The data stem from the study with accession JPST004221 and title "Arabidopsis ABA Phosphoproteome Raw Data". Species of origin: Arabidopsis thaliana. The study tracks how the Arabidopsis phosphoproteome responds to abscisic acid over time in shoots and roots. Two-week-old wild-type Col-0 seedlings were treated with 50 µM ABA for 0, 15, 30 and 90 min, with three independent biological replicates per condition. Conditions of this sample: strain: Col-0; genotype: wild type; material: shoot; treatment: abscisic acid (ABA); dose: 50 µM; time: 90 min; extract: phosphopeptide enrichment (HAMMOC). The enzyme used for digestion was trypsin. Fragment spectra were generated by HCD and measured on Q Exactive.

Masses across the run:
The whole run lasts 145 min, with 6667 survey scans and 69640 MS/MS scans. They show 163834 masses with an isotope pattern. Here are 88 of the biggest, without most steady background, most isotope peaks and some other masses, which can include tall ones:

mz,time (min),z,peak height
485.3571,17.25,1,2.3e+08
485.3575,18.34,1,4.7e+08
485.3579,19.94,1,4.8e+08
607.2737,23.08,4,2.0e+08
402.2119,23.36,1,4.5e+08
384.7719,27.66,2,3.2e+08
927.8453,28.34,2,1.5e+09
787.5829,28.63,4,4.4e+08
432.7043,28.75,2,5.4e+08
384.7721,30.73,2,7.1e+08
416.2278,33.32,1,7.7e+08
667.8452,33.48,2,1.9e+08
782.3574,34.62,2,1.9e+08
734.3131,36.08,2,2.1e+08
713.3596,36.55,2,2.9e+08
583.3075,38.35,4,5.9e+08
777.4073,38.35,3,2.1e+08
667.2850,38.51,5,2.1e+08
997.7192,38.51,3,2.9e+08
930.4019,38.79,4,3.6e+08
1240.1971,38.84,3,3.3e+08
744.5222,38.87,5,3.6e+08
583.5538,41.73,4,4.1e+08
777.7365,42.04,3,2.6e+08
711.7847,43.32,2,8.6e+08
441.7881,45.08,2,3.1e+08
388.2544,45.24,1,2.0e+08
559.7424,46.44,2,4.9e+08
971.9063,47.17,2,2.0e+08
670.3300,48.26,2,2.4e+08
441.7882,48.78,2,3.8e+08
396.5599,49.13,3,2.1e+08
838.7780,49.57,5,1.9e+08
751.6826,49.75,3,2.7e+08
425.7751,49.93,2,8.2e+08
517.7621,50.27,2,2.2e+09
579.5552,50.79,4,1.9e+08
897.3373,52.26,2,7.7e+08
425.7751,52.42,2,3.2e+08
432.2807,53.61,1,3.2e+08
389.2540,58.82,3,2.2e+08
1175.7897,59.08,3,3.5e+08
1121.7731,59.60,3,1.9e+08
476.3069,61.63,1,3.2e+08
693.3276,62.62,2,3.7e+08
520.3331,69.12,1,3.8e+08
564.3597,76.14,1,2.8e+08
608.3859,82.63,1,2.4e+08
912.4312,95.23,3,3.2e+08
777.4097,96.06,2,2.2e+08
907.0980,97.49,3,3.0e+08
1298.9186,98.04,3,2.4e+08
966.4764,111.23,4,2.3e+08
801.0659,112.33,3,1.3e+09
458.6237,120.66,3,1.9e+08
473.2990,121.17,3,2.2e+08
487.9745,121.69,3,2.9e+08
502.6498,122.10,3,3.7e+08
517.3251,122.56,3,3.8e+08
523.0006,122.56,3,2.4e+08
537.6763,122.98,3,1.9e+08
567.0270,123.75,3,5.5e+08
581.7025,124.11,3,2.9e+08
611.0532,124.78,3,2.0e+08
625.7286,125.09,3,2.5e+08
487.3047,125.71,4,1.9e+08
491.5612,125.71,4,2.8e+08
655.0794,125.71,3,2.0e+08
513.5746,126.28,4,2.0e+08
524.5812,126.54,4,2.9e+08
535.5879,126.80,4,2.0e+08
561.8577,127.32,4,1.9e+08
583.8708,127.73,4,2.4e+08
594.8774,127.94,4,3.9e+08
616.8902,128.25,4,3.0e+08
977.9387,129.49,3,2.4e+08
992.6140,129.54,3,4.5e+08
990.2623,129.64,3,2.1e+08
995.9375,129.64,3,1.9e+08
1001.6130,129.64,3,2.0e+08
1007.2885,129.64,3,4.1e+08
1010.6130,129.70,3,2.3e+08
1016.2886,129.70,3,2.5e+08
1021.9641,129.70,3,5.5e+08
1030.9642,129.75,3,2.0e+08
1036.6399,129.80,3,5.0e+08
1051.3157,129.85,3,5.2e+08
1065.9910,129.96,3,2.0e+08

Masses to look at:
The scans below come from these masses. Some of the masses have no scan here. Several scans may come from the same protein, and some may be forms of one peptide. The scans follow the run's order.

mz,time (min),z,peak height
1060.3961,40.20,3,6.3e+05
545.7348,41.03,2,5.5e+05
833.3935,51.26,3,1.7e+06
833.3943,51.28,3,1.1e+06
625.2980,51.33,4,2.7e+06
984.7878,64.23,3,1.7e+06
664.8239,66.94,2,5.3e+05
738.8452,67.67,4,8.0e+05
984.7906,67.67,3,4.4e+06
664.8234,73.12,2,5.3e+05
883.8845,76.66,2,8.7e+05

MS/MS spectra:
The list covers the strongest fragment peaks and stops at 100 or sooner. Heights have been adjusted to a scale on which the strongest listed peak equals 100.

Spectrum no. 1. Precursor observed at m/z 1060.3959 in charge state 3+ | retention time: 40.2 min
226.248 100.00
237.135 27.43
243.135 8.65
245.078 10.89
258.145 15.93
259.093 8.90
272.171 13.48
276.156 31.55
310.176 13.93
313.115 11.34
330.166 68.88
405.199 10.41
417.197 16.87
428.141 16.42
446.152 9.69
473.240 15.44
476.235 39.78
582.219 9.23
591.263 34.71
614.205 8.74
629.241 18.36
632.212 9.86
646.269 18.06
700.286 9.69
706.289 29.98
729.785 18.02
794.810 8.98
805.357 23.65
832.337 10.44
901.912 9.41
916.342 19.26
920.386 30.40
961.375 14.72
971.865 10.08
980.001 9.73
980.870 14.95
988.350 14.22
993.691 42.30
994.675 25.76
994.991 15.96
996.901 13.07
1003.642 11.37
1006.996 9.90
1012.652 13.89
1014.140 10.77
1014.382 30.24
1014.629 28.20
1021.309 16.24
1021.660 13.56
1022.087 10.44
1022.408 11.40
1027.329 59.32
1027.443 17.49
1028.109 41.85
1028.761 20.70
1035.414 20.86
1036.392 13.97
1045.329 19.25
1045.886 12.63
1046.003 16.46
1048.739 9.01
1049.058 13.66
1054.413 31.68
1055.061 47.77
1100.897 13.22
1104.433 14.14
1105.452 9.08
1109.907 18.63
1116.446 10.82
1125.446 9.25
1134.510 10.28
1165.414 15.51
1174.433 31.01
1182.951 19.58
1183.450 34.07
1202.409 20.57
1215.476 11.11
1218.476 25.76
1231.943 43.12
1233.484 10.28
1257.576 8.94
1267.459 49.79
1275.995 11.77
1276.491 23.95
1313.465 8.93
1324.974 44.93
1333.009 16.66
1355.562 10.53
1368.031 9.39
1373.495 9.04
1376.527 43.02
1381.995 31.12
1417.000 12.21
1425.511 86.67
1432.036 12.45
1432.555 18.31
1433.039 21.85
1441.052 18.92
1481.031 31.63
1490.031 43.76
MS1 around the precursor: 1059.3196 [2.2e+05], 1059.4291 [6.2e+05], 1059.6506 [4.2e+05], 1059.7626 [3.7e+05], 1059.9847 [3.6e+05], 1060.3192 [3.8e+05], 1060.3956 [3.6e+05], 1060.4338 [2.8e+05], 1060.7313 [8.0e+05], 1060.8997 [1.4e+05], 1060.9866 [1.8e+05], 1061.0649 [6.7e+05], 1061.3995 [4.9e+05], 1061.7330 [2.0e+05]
Plausible peptides:
1. SLESNDADEEEEDEEKQS(+79.97)DDVDDAEEK - 99%
Source protein: High mobility group B protein 7 (HMGB7, Q8LDF9)
Annotated peaks:
1425.511  y24 2+
330.166  b3
1267.459  y21 2+
1324.974  y22 2+
1490.031  y25 2+
1231.943  y20 2+
1376.527  y24-H3PO4 2+
993.691  y25 3+
476.235  y4
591.263  y5
1183.450  y20-H3PO4 2+ 13C
1481.031  y25-H2O 2+
276.156  y2
1381.995  y23 2+
1174.433  y19 2+
920.386  y8
706.289  y6
1218.476  y21-H3PO4 2+
1276.491  y22-H3PO4 2+ 13C
805.357  y7
1035.414  y9
1202.409  y10
1182.951  y20-H3PO4 2+
916.342  y15 2+
1441.052  y25-H3PO4 2+
1109.907  y18 2+
629.241  b6-NH3
646.269  b6
729.785  y12 2+
417.197  b4
1333.009  y23-H3PO4 2+
258.145  y2-H2O
1165.414  y19-H2O 2+
980.870  y16 2+
961.375  b9
1104.433  y10-H3PO4
1100.897  y18-H2O 2+
1417.000  y24-NH3 2+
1275.995  y22-H3PO4 2+
245.078  int DE
832.337  b8
405.199  y3
971.865  y16-H2O 2+
446.152  int ESND
700.286  b7-NH3
1125.446  y19-H3PO4 2+
1373.495  y23-NH3 2+
259.093  int EE
243.135  int LE

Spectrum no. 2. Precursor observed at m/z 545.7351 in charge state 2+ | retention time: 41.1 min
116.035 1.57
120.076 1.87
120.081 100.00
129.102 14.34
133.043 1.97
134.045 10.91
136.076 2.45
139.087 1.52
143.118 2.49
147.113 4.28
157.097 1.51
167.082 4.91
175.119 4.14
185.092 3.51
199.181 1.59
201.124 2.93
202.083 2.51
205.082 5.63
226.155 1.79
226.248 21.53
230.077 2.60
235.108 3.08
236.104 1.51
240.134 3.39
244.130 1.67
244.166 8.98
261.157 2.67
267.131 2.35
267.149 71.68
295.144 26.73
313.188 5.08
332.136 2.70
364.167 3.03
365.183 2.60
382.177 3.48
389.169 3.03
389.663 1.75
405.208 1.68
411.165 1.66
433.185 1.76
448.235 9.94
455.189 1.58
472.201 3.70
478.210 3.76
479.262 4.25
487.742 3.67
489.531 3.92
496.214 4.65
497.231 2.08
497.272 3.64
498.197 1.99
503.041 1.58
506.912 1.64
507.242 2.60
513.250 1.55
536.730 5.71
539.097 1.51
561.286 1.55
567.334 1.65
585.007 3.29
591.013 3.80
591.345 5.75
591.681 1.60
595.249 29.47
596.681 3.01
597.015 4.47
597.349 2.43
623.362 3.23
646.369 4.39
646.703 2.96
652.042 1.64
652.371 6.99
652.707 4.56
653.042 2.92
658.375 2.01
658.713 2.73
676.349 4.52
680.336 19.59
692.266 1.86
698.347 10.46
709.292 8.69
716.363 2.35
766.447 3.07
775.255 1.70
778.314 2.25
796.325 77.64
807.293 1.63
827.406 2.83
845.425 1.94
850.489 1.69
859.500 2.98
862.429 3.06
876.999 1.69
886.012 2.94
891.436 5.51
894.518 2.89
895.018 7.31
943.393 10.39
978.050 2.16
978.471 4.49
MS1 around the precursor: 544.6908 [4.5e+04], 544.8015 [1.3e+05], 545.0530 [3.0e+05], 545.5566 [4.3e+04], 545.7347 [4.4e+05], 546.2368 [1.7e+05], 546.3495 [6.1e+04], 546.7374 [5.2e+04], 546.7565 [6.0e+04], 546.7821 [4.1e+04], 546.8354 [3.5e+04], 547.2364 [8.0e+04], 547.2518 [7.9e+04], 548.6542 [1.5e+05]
Plausible peptides:
1. FFSNPSS(+79.97)PK - 99%
Source protein: Probable E3 ubiquitin-protein ligase WAVH2 (WAVH2, Q0WQX9)
Annotated peaks:
120.081  imm(F)
796.325  y7
267.149  a2
595.249  y5
295.144  b2
129.102  y1-H2O
698.347  y7-H3PO4
943.393  y8
244.166  y2
709.292  y6
536.730  precursor-H2O 2+
313.188  y3-H3PO4
167.082  int PS-H2O
147.113  y1
478.210  b4-H2O
472.201  y8 2+
497.272  y5-H3PO4
185.092  int PS
382.177  b3
235.108  int FS
364.167  b3-H2O
202.083  int SN
778.314  y7-H2O
498.197  y4
692.266  y6-NH3
226.155  y2-H2O
389.663  y7-H2O 2+
411.165  y3
157.097  int PS-CO

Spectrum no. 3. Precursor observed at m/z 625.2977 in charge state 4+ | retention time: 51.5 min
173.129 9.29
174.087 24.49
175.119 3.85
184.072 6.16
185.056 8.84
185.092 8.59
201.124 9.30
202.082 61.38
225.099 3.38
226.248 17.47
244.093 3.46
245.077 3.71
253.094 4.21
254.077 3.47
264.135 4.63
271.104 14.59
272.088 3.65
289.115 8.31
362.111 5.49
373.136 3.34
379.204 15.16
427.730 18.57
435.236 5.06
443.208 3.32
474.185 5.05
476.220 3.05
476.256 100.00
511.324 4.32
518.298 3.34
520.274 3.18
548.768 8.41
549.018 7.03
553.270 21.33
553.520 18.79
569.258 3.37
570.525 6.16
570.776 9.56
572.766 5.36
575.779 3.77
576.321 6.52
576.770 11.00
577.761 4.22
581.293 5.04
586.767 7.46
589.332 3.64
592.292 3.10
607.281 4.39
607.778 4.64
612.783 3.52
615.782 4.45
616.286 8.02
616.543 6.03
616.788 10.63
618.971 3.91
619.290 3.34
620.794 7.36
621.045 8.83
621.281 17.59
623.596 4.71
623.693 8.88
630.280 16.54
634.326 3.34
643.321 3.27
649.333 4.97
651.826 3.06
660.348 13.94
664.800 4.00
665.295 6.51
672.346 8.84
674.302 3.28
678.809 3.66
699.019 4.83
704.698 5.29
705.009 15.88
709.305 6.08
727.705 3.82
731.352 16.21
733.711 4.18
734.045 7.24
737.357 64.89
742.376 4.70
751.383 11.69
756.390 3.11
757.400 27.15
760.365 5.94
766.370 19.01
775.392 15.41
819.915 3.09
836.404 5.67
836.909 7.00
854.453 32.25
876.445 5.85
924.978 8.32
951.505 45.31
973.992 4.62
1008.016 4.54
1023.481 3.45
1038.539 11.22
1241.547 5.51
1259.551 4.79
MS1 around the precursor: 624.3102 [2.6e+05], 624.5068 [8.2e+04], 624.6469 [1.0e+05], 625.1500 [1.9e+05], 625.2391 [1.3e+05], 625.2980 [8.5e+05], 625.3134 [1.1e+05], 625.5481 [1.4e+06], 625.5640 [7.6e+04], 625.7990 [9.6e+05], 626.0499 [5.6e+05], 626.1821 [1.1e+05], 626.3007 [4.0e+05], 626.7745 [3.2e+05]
Plausible peptides:
1. NSSPPS(+79.97)PLHPAASHSPPPPQPYR - 98%
Source protein: Phospholipase-like protein (PEARLI 4) family protein (At4g38550, A0A1P8B5D8)
Annotated peaks:
476.256  y8 2+
737.357  y20 3+
202.082  b2
951.505  y8
854.453  y7
757.400  y6
174.087  a2
553.270  y20 4+
766.370  y21 3+
553.520  y20 4+ 13C
427.730  y7 2+
705.009  y19 3+
379.204  y6 2+
271.104  b3-H2O
660.348  y5
751.383  y14 2+
1038.539  y9
185.056  b2-NH3
621.045  precursor-NH3 4+
185.092  int SP
924.978  y17 2+
289.115  b3
620.794  precursor-H2O 4+
184.072  b2-H2O
709.305  int PPS(+79.97)PLH
362.111  int PPS(+79.97)
435.236  y3
742.376  y14-H2O 2+
1008.016  y19-H3PO4 2+
175.119  y1
272.088  b3-NH3
225.099  int SH
643.321  y5-NH3
819.915  y15 2+

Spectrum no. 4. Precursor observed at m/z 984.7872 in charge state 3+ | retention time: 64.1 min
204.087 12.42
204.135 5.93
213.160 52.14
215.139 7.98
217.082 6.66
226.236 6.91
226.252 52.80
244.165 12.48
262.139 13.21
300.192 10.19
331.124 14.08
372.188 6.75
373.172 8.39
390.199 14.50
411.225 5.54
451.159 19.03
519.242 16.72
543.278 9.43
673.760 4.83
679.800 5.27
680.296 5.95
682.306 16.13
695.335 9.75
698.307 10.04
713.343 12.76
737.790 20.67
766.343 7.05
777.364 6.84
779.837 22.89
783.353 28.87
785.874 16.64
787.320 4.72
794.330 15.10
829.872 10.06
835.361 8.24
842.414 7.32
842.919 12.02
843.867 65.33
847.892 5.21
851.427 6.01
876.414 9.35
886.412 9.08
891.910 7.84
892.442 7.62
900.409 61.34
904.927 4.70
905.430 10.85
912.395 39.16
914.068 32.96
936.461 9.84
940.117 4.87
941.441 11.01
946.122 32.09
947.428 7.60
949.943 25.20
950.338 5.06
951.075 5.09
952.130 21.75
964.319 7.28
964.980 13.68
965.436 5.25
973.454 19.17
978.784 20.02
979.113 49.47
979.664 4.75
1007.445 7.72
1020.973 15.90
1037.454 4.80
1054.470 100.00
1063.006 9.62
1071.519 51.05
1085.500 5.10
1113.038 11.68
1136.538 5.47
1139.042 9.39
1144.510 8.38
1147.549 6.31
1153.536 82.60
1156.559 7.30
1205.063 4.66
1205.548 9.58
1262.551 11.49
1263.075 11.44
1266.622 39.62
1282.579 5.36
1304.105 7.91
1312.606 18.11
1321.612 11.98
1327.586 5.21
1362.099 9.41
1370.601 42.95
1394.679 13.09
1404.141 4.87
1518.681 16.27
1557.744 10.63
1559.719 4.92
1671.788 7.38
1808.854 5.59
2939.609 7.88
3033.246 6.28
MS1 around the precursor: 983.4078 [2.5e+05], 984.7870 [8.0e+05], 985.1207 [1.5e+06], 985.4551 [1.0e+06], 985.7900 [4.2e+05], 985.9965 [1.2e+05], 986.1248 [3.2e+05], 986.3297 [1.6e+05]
Plausible peptides:
1. IVSENST(+79.97)PVHHNYQIVAAETYEQDK - 90%
2. IVSENS(+79.97)TPVHHNYQIVAAETYEQDK - 5%
3. LVSENS(+79.97)TPVHHNYQIVAAETYEQDK - 5%
Source protein: Phospholipase-like protein (PEARLI 4) family protein (At4g38550, A0A1P8B5D8)
Annotated peaks for the first candidate:
1054.470  y9
1153.536  y10
843.867  b14 2+
900.409  b15 2+
213.160  b2
1071.519  y18 2+
979.113  precursor-NH3 3+
1370.601  y23 2+
1266.622  y11
912.395  y7
914.068  y23 3+
783.353  y6
949.943  b16 2+
779.837  b13 2+
952.130  precursor-H3PO4 3+
978.784  precursor-H2O 3+
973.454  y16 2+
519.242  y4
682.306  y5
1020.973  b18 2+
390.199  y3
331.124  int SEN
262.139  y2
1394.679  y12
713.343  b7-H3PO4
1321.612  y23-H3PO4 2+
1113.038  y19-H3PO4 2+
1262.551  y21 2+
1557.744  y13
300.192  b3
698.307  b12 2+
1063.006  y18-NH3 2+
1205.548  y20 2+
543.278  b5
373.172  y3-NH3
1144.510  b10
835.361  b14-NH3 2+
1007.445  b9
1671.788  y14
1156.559  y20-H3PO4 2+
372.188  y3-H2O
217.082  int SE
851.427  b15-H3PO4 2+
1808.854  y15
411.225  b4-H2O
1085.500  b19 2+
904.927  y15 2+

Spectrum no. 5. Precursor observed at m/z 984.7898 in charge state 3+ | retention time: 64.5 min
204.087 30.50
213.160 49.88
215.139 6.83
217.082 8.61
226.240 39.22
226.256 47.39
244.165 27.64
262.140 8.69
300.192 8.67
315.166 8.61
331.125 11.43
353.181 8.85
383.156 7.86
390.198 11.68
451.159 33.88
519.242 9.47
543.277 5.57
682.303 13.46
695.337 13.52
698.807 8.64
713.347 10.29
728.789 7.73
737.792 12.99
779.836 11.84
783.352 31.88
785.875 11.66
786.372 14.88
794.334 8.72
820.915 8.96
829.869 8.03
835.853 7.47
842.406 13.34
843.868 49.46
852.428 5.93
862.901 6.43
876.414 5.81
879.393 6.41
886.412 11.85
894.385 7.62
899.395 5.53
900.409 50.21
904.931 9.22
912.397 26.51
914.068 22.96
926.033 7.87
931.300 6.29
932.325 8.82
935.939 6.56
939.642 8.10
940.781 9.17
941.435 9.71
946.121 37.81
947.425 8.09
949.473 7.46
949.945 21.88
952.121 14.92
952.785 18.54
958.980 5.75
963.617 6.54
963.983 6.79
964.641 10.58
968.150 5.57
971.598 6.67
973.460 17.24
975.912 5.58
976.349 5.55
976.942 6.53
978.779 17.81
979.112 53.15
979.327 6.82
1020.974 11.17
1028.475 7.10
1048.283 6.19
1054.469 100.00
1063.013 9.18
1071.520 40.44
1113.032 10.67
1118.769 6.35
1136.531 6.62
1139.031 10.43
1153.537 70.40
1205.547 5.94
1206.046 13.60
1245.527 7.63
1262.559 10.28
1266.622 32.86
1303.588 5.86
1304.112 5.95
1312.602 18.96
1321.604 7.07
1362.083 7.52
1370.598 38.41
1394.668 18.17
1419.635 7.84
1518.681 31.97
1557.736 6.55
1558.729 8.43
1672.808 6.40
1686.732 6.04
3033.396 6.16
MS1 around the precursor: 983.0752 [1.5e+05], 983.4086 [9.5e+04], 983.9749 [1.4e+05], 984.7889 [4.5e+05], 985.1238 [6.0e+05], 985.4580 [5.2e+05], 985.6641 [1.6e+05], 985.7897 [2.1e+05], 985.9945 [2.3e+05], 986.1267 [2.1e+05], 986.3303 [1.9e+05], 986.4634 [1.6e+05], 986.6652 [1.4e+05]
Same precursor as scan 4 and at about the same time. Shared peaks include scan 4's y13, y15 2+, y16 2+, y18 2+, y20 2+, y21 2+, y23 2+ and y23 3+.
Plausible peptides:
1. IVSENST(+79.97)PVHHNYQIVAAETYEQDK - 85%
2. IVSENS(+79.97)TPVHHNYQIVAAETYEQDK - 5%
3. LVSENS(+79.97)TPVHHNYQIVAAETYEQDK - 5%
Source protein: Phospholipase-like protein (PEARLI 4) family protein (At4g38550, A0A1P8B5D8)
Annotated peaks for the first candidate:
1054.469  y9
1153.537  y10
979.112  precursor-NH3 3+
900.409  b15 2+
213.160  b2
843.868  b14 2+
1071.520  y18 2+
1370.598  y23 2+
1266.622  y11
783.352  y6
912.397  y7
914.068  y23 3+
949.945  b16 2+
1394.668  y12
978.779  precursor-H2O 3+
973.460  y16 2+
952.121  precursor-H3PO4 3+
1206.046  y20 2+ 13C
682.303  y5
779.836  b13 2+
390.198  y3
331.125  int SEN
1020.974  b18 2+
1113.032  y19-H3PO4 2+
713.347  b7-H3PO4
1262.559  y21 2+
941.435  b16-NH3 2+
519.242  y4
904.931  y15 2+
1063.013  y18-NH3 2+
262.140  y2
300.192  b3
217.082  int SE
1558.729  y13 13C
894.385  y7-H2O
1362.083  y23-NH3 2+
1321.604  y23-H3PO4 2+
1557.736  y13
976.942  b17-NH3 2+
1686.732  b14
1205.547  y20 2+
543.277  b5

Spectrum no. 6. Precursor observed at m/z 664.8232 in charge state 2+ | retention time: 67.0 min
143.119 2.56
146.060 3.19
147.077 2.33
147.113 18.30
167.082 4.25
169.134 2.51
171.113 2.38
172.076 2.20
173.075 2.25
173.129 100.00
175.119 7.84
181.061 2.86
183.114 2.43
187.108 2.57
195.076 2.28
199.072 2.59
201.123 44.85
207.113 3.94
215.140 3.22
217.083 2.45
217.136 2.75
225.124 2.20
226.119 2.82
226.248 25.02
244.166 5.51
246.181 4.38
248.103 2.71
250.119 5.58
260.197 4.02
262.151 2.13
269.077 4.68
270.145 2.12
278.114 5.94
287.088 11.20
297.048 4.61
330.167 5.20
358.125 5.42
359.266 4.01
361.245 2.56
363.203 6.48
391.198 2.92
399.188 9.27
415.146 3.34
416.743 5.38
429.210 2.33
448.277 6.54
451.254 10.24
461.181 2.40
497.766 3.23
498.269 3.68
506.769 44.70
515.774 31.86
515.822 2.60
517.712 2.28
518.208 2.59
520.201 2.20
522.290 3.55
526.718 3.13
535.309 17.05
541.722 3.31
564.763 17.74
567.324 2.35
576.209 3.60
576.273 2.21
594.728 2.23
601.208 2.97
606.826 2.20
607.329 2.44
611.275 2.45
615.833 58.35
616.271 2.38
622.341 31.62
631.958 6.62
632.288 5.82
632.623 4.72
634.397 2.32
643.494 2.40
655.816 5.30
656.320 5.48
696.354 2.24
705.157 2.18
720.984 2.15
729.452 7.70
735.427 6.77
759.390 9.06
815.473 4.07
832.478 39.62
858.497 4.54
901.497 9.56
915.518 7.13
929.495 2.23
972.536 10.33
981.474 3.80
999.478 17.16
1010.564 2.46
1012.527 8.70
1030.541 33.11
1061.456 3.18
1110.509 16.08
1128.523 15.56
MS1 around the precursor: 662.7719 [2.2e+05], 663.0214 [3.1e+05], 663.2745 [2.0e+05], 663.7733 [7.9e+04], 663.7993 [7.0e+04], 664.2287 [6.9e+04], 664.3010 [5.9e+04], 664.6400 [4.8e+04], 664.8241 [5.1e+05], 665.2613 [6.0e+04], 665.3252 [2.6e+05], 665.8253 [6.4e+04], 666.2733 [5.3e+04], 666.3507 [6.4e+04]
Plausible peptides:
1. SIES(+79.97)PLSSSTLK - 99%
Source protein: Beta-amylase 8 (BAM8, Q9FH80)
Annotated peaks:
173.129  a2
615.833  precursor-H3PO4 2+
201.123  b2
832.478  y8
1030.541  y10-H3PO4
515.774  y10-H3PO4 2+
622.341  y6
147.113  y1
564.763  y10 2+
999.478  y9
535.309  y5
1110.509  y10-H2O
1128.523  y10
451.254  y9-H3PO4 2+
901.497  y9-H3PO4
399.188  b4-H3PO4
735.427  y7
448.277  y4
656.320  precursor-H2O 2+ 13C
416.743  y8 2+
655.816  precursor-H2O 2+
330.167  b3
297.048  int ES(+79.97)
260.197  y2
981.474  y9-H2O
576.209  b5-H2O
215.140  int TL
361.245  y3
183.114  b2-H2O
696.354  b7-H3PO4

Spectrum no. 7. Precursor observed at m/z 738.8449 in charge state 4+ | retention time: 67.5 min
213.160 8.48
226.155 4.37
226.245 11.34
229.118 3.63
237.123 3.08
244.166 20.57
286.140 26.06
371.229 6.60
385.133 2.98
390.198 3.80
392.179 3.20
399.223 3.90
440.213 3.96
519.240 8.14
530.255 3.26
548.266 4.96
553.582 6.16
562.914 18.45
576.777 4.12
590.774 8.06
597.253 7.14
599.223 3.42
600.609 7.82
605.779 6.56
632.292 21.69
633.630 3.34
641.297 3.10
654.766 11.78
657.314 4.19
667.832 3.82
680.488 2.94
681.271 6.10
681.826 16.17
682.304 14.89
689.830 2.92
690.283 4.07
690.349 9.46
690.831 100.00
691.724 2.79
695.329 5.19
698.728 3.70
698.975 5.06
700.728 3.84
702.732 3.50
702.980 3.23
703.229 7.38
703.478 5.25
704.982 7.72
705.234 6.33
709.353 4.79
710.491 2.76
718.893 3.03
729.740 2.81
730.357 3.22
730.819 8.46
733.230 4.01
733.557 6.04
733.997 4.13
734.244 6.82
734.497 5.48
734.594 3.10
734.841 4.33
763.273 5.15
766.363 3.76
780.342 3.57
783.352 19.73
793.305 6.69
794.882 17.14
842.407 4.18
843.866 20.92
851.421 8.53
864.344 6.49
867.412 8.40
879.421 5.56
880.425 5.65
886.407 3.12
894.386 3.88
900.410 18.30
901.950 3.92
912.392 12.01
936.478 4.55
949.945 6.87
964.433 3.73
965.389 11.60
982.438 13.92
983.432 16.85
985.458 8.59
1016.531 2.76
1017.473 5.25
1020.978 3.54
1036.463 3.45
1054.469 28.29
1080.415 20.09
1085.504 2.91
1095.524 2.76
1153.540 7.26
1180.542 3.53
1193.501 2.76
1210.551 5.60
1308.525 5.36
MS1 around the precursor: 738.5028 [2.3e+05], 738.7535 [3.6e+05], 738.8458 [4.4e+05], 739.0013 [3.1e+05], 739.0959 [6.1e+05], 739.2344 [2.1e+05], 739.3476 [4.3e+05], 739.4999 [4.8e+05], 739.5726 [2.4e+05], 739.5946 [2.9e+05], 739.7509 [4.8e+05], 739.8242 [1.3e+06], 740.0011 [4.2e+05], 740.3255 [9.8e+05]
Plausible peptides:
1. IVSENST(+79.97)PVHHNYQIVAAETYEQDK - 30%
2. IVS(+79.97)ENSTPVHHNYQIVAAETYEQDK - 20%
3. LVS(+79.97)ENSTPVHHNYQIVAAETYEQDK - 20%
4. IVSENS(+79.97)TPVHHNYQIVAAETYEQDK - 20%
Source protein: Phospholipase-like protein (PEARLI 4) family protein (At4g38550, A0A1P8B5D8)
Annotated peaks for the first candidate:
1054.469  y9
843.866  b14 2+
783.352  y6
562.914  b14 3+
900.410  b15 2+
794.882  b14-H3PO4 2+
983.432  y8
682.304  y5
912.392  y7
985.458  b17 2+
851.421  b15-H3PO4 2+
213.160  b2
519.240  y4
600.609  b15 3+
1153.540  y10
949.945  b16 2+
793.305  b7-H2O
936.478  b17-H3PO4 2+
657.314  b17 3+
894.386  y7-H2O
390.198  y3
1020.978  b18 2+
1036.463  y9-H2O
633.630  b16 3+
392.179  y6 2+
1085.504  b19 2+

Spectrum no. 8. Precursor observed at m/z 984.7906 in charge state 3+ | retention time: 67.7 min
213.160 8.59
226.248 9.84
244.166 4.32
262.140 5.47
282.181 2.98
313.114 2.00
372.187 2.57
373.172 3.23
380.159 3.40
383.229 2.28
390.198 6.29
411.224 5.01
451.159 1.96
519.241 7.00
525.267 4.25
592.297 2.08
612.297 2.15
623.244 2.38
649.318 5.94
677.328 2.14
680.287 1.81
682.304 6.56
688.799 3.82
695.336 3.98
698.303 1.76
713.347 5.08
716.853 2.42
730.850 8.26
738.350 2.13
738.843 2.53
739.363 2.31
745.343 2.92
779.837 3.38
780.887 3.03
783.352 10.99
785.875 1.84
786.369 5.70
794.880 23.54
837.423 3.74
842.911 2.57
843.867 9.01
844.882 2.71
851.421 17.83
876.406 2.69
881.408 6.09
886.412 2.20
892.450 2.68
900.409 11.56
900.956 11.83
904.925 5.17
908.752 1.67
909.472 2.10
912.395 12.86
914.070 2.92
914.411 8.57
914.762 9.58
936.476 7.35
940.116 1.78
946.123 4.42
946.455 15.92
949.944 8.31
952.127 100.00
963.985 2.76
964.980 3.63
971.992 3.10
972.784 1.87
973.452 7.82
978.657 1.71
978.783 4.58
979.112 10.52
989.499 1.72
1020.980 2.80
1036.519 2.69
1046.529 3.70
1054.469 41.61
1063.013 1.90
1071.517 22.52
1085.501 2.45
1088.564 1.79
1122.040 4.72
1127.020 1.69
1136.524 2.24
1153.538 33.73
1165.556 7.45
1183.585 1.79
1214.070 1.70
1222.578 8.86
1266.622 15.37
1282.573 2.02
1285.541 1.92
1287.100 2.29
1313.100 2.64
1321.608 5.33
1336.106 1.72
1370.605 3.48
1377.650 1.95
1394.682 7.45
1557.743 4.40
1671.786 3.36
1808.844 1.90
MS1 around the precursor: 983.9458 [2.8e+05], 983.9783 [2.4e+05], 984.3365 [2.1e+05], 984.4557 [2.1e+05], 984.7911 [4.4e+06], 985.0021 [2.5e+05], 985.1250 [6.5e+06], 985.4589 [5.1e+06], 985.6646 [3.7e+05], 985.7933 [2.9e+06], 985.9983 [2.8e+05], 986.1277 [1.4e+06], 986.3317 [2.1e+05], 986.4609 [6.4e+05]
Plausible peptides:
1. IVS(+79.97)ENSTPVHHNYQIVAAETYEQDK - 50%
2. LVS(+79.97)ENSTPVHHNYQIVAAETYEQDK - 50%
The sequence fits with Ile and with Leu.
Source protein: Phospholipase-like protein (PEARLI 4) family protein (At4g38550, A0A1P8B5D8)
Annotated peaks for the first candidate:
952.127  precursor-H3PO4 3+
1054.469  y9
1153.538  y10
794.880  b14-H3PO4 2+
1071.517  y18 2+
851.421  b15-H3PO4 2+
1266.622  y11
912.395  y7
900.956  b16-H3PO4 2+
900.409  b15 2+
783.352  y6
979.112  precursor-NH3 3+
843.867  b14 2+
1222.578  y21 2+
213.160  b2
914.411  y23 3+ 13C
949.944  b16 2+
730.850  b13-H3PO4 2+
973.452  y16 2+
1394.682  y12
1165.556  y20 2+
936.476  b17-H3PO4 2+
519.241  y4
682.304  y5
390.198  y3
649.318  b12-H3PO4 2+
262.140  y2
1321.608  y23-H3PO4 2+
904.925  y15 2+
713.347  b7-H3PO4
411.224  b4-H3PO4
1122.040  y19 2+
978.783  precursor-H2O 3+
1557.743  y13
525.267  b5-H3PO4
1046.529  b10-H3PO4
1370.605  y23 2+
380.159  b3
779.837  b13 2+
1671.786  y14
373.172  y3-NH3
971.992  b18-H3PO4 2+
282.181  b3-H3PO4
914.070  y23 3+
1020.980  b18 2+
1036.519  b19-H3PO4 2+
372.187  y3-H2O
1085.501  b19 2+
623.244  b5
1287.100  y22 2+
612.297  b6-H3PO4
909.472  b9-H3PO4
592.297  b11-H3PO4 2+
1377.650  y12-NH3
1808.844  y15
1063.013  y18-NH3 2+
1183.585  b11-H3PO4
698.303  b12 2+
1214.070  y21-NH3 2+
1127.020  b20-H2O 2+

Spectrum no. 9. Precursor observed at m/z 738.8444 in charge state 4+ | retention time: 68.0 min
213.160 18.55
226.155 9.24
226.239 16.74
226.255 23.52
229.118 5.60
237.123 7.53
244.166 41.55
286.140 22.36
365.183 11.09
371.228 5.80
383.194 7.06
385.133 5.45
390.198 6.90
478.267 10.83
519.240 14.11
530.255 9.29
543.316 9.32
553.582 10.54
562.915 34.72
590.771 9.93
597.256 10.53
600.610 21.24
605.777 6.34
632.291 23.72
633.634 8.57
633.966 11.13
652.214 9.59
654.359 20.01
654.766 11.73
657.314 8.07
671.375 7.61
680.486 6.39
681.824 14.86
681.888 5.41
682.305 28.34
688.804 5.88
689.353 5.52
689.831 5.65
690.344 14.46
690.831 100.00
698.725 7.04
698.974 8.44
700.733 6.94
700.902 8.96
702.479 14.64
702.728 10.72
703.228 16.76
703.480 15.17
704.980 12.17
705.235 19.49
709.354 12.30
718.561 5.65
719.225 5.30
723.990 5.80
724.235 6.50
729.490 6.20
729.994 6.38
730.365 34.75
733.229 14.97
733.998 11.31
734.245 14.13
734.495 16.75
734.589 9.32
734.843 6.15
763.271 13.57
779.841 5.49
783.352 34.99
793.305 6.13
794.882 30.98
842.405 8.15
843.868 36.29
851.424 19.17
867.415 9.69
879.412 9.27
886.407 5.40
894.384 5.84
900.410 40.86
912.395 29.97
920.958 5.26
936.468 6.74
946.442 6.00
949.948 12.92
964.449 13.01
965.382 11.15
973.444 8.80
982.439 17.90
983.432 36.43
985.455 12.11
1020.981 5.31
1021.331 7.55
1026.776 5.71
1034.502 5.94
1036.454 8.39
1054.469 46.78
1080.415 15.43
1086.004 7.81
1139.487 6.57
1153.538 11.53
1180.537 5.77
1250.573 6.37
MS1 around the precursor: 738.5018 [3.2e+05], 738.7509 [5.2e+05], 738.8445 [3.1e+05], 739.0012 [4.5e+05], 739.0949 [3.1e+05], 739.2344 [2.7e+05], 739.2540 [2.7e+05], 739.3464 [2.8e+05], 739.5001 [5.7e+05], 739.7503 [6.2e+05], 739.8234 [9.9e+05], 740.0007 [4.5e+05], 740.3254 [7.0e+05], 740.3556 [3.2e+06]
Plausible peptides:
1. IVSENST(+79.97)PVHHNYQIVAAETYEQDK - 40%
2. IVSENS(+79.97)TPVHHNYQIVAAETYEQDK - 20%
3. IVS(+79.97)ENSTPVHHNYQIVAAETYEQDK - 20%
4. LVS(+79.97)ENSTPVHHNYQIVAAETYEQDK - 20%
Source protein: Phospholipase-like protein (PEARLI 4) family protein (At4g38550, A0A1P8B5D8)
Annotated peaks for the first candidate:
1054.469  y9
900.410  b15 2+
983.432  y8
843.868  b14 2+
783.352  y6
562.915  b14 3+
794.882  b14-H3PO4 2+
912.395  y7
682.305  y5
600.610  b15 3+
851.424  b15-H3PO4 2+
213.160  b2
519.240  y4
964.449  y16-H2O 2+
949.948  b16 2+
985.455  b17 2+
1153.538  y10
633.966  b16 3+ 13C
734.589  precursor-NH3 4+
633.634  b16 3+
1036.454  y9-H2O
657.314  b17 3+
390.198  y3
936.468  b17-H3PO4 2+
734.843  precursor-NH3 4+ 13C
894.384  y7-H2O
779.841  b13 2+
1020.981  b18 2+

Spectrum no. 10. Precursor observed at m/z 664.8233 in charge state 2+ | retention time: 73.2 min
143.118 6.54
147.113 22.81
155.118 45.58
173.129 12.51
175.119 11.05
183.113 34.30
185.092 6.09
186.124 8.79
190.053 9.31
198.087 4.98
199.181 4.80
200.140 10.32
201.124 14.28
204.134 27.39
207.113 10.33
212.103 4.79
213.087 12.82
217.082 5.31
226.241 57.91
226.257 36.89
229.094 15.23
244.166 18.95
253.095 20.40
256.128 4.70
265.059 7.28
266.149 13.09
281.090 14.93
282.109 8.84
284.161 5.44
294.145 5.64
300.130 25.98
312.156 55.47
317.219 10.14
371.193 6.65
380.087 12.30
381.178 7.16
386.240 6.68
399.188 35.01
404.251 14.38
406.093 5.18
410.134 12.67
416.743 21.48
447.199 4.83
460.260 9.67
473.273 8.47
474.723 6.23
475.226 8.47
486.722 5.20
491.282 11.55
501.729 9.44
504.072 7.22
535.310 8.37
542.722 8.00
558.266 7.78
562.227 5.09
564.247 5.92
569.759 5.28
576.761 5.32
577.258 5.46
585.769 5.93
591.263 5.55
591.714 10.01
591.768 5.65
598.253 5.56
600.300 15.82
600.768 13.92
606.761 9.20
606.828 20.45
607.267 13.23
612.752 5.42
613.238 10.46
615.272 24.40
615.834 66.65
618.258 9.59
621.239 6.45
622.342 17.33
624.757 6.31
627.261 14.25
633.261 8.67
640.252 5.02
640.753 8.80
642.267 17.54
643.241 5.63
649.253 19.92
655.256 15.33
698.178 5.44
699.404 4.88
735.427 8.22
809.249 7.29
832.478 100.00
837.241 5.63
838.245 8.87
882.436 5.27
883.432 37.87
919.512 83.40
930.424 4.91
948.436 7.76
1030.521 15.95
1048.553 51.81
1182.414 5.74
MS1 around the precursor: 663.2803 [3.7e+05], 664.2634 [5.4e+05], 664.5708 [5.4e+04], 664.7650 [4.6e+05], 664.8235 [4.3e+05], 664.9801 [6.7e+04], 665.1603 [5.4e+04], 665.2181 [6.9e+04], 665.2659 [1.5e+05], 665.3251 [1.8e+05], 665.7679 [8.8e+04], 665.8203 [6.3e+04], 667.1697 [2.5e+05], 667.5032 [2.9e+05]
The same precursor as scan 6, but 6 min later. A modification may sit on another residue here, which would move the fragments between the two sites. Recurring here: scan 6's y1, y5, y6, y7, y8 and y8 2+.
Plausible peptides:
1. S(+79.97)IESPLSSSTLK - 99%
Source protein: Beta-amylase 8 (BAM8, Q9FH80)
Annotated peaks:
832.478  y8
919.512  y9
615.834  precursor-H3PO4 2+
312.156  b3-H3PO4
1048.553  y10
399.188  b4-H3PO4
183.113  b2-H3PO4
147.113  y1
416.743  y8 2+
253.095  a2
622.342  y6
281.090  b2
410.134  b3
460.260  y9 2+
535.310  y5
735.427  y7

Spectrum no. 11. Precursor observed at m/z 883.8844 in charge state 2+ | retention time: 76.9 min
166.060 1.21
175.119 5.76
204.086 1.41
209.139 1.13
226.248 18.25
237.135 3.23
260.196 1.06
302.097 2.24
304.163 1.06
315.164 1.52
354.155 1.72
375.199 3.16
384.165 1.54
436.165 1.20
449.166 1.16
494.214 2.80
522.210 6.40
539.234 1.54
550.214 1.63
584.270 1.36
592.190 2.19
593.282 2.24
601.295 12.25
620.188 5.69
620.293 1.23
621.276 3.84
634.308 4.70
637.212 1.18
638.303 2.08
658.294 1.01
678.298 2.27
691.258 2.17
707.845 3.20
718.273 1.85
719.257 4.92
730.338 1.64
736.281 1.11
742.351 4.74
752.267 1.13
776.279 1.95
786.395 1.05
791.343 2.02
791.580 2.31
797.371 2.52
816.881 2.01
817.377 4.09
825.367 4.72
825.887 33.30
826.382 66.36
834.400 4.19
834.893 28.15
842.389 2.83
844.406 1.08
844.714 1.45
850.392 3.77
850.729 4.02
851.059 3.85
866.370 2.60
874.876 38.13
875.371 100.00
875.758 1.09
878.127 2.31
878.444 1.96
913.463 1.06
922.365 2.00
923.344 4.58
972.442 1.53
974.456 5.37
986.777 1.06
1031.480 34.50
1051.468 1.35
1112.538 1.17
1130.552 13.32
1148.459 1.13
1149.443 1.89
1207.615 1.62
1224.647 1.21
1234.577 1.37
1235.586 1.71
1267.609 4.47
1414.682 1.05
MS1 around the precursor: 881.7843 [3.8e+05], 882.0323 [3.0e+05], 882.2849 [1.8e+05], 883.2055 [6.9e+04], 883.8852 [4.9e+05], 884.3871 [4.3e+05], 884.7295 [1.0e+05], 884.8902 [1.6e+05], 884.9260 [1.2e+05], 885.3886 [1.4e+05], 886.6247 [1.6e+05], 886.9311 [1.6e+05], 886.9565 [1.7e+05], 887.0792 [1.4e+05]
Plausible peptides:
1. QGS(+79.97)FHVGFPEPEAER - 99%
Source protein: At5g47730 (MCA23.5, Q9FIK6)
Annotated peaks:
875.371  precursor-NH3 2+
874.876  precursor-H2O 2+
1031.480  y9
834.893  precursor-H3PO4 2+
1130.552  y10
601.295  y5
175.119  y1
620.188  b5-NH3
974.456  y8
719.257  b6-NH3
742.351  y13-H3PO4 2+
634.308  y11 2+
923.344  b8-NH3
1267.609  y11
237.135  int HV
707.845  y12 2+
375.199  y3
842.389  b8-H3PO4
638.303  b6-H3PO4
791.343  y13 2+
922.365  b8-H2O
776.279  b7-NH3
1149.443  b10-NH3
718.273  b6-H2O
730.338  y6
539.234  b5-H3PO4
584.270  y5-NH3
637.212  b5
1112.538  y10-H2O
209.139  int HV-CO
1148.459  b10-H2O
736.281  b6
304.163  y2
1414.682  y12

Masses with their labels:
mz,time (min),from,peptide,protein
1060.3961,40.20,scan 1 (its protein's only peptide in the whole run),SLESNDADEEEEDEEKQS(+79.97)DDVDDAEEK,HMGB7 (rests on one peptide)
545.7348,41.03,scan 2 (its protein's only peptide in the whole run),FFSNPSS(+79.97)PK,WAVH2 (rests on one peptide)
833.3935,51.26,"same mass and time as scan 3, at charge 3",NSSPPS(+79.97)PLHPAASHSPPPPQPYR,Phospholipase-like protein (PEARLI 4) family protein (A0A1P8B5D8)
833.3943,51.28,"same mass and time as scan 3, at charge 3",NSSPPS(+79.97)PLHPAASHSPPPPQPYR,Phospholipase-like protein (PEARLI 4) family protein (A0A1P8B5D8)
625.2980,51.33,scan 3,NSSPPS(+79.97)PLHPAASHSPPPPQPYR,Phospholipase-like protein (PEARLI 4) family protein (A0A1P8B5D8)
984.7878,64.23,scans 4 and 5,IVSENST(+79.97)PVHHNYQIVAAETYEQDK (site uncertain),Phospholipase-like protein (PEARLI 4) family protein (A0A1P8B5D8)
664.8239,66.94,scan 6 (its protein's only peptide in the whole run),SIES(+79.97)PLSSSTLK,BAM8 (rests on one peptide)
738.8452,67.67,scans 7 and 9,IVSENST(+79.97)PVHHNYQIVAAETYEQDK (site uncertain),Phospholipase-like protein (PEARLI 4) family protein (A0A1P8B5D8)
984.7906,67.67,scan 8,IVS(+79.97)ENSTPVHHNYQIVAAETYEQDK (I or L uncertain),Phospholipase-like protein (PEARLI 4) family protein (A0A1P8B5D8)
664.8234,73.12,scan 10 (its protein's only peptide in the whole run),S(+79.97)IESPLSSSTLK,BAM8 (rests on one peptide)
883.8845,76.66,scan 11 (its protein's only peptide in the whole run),QGS(+79.97)FHVGFPEPEAER,MCA23.5 (rests on one peptide)

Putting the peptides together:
- Scans 3, 4, 5, 7, 8 and 9: 2 peptides of Phospholipase-like protein (PEARLI 4) family protein (At4g38550, A0A1P8B5D8). These scans cover residues 312-334 and 398-422 of its 649 residues.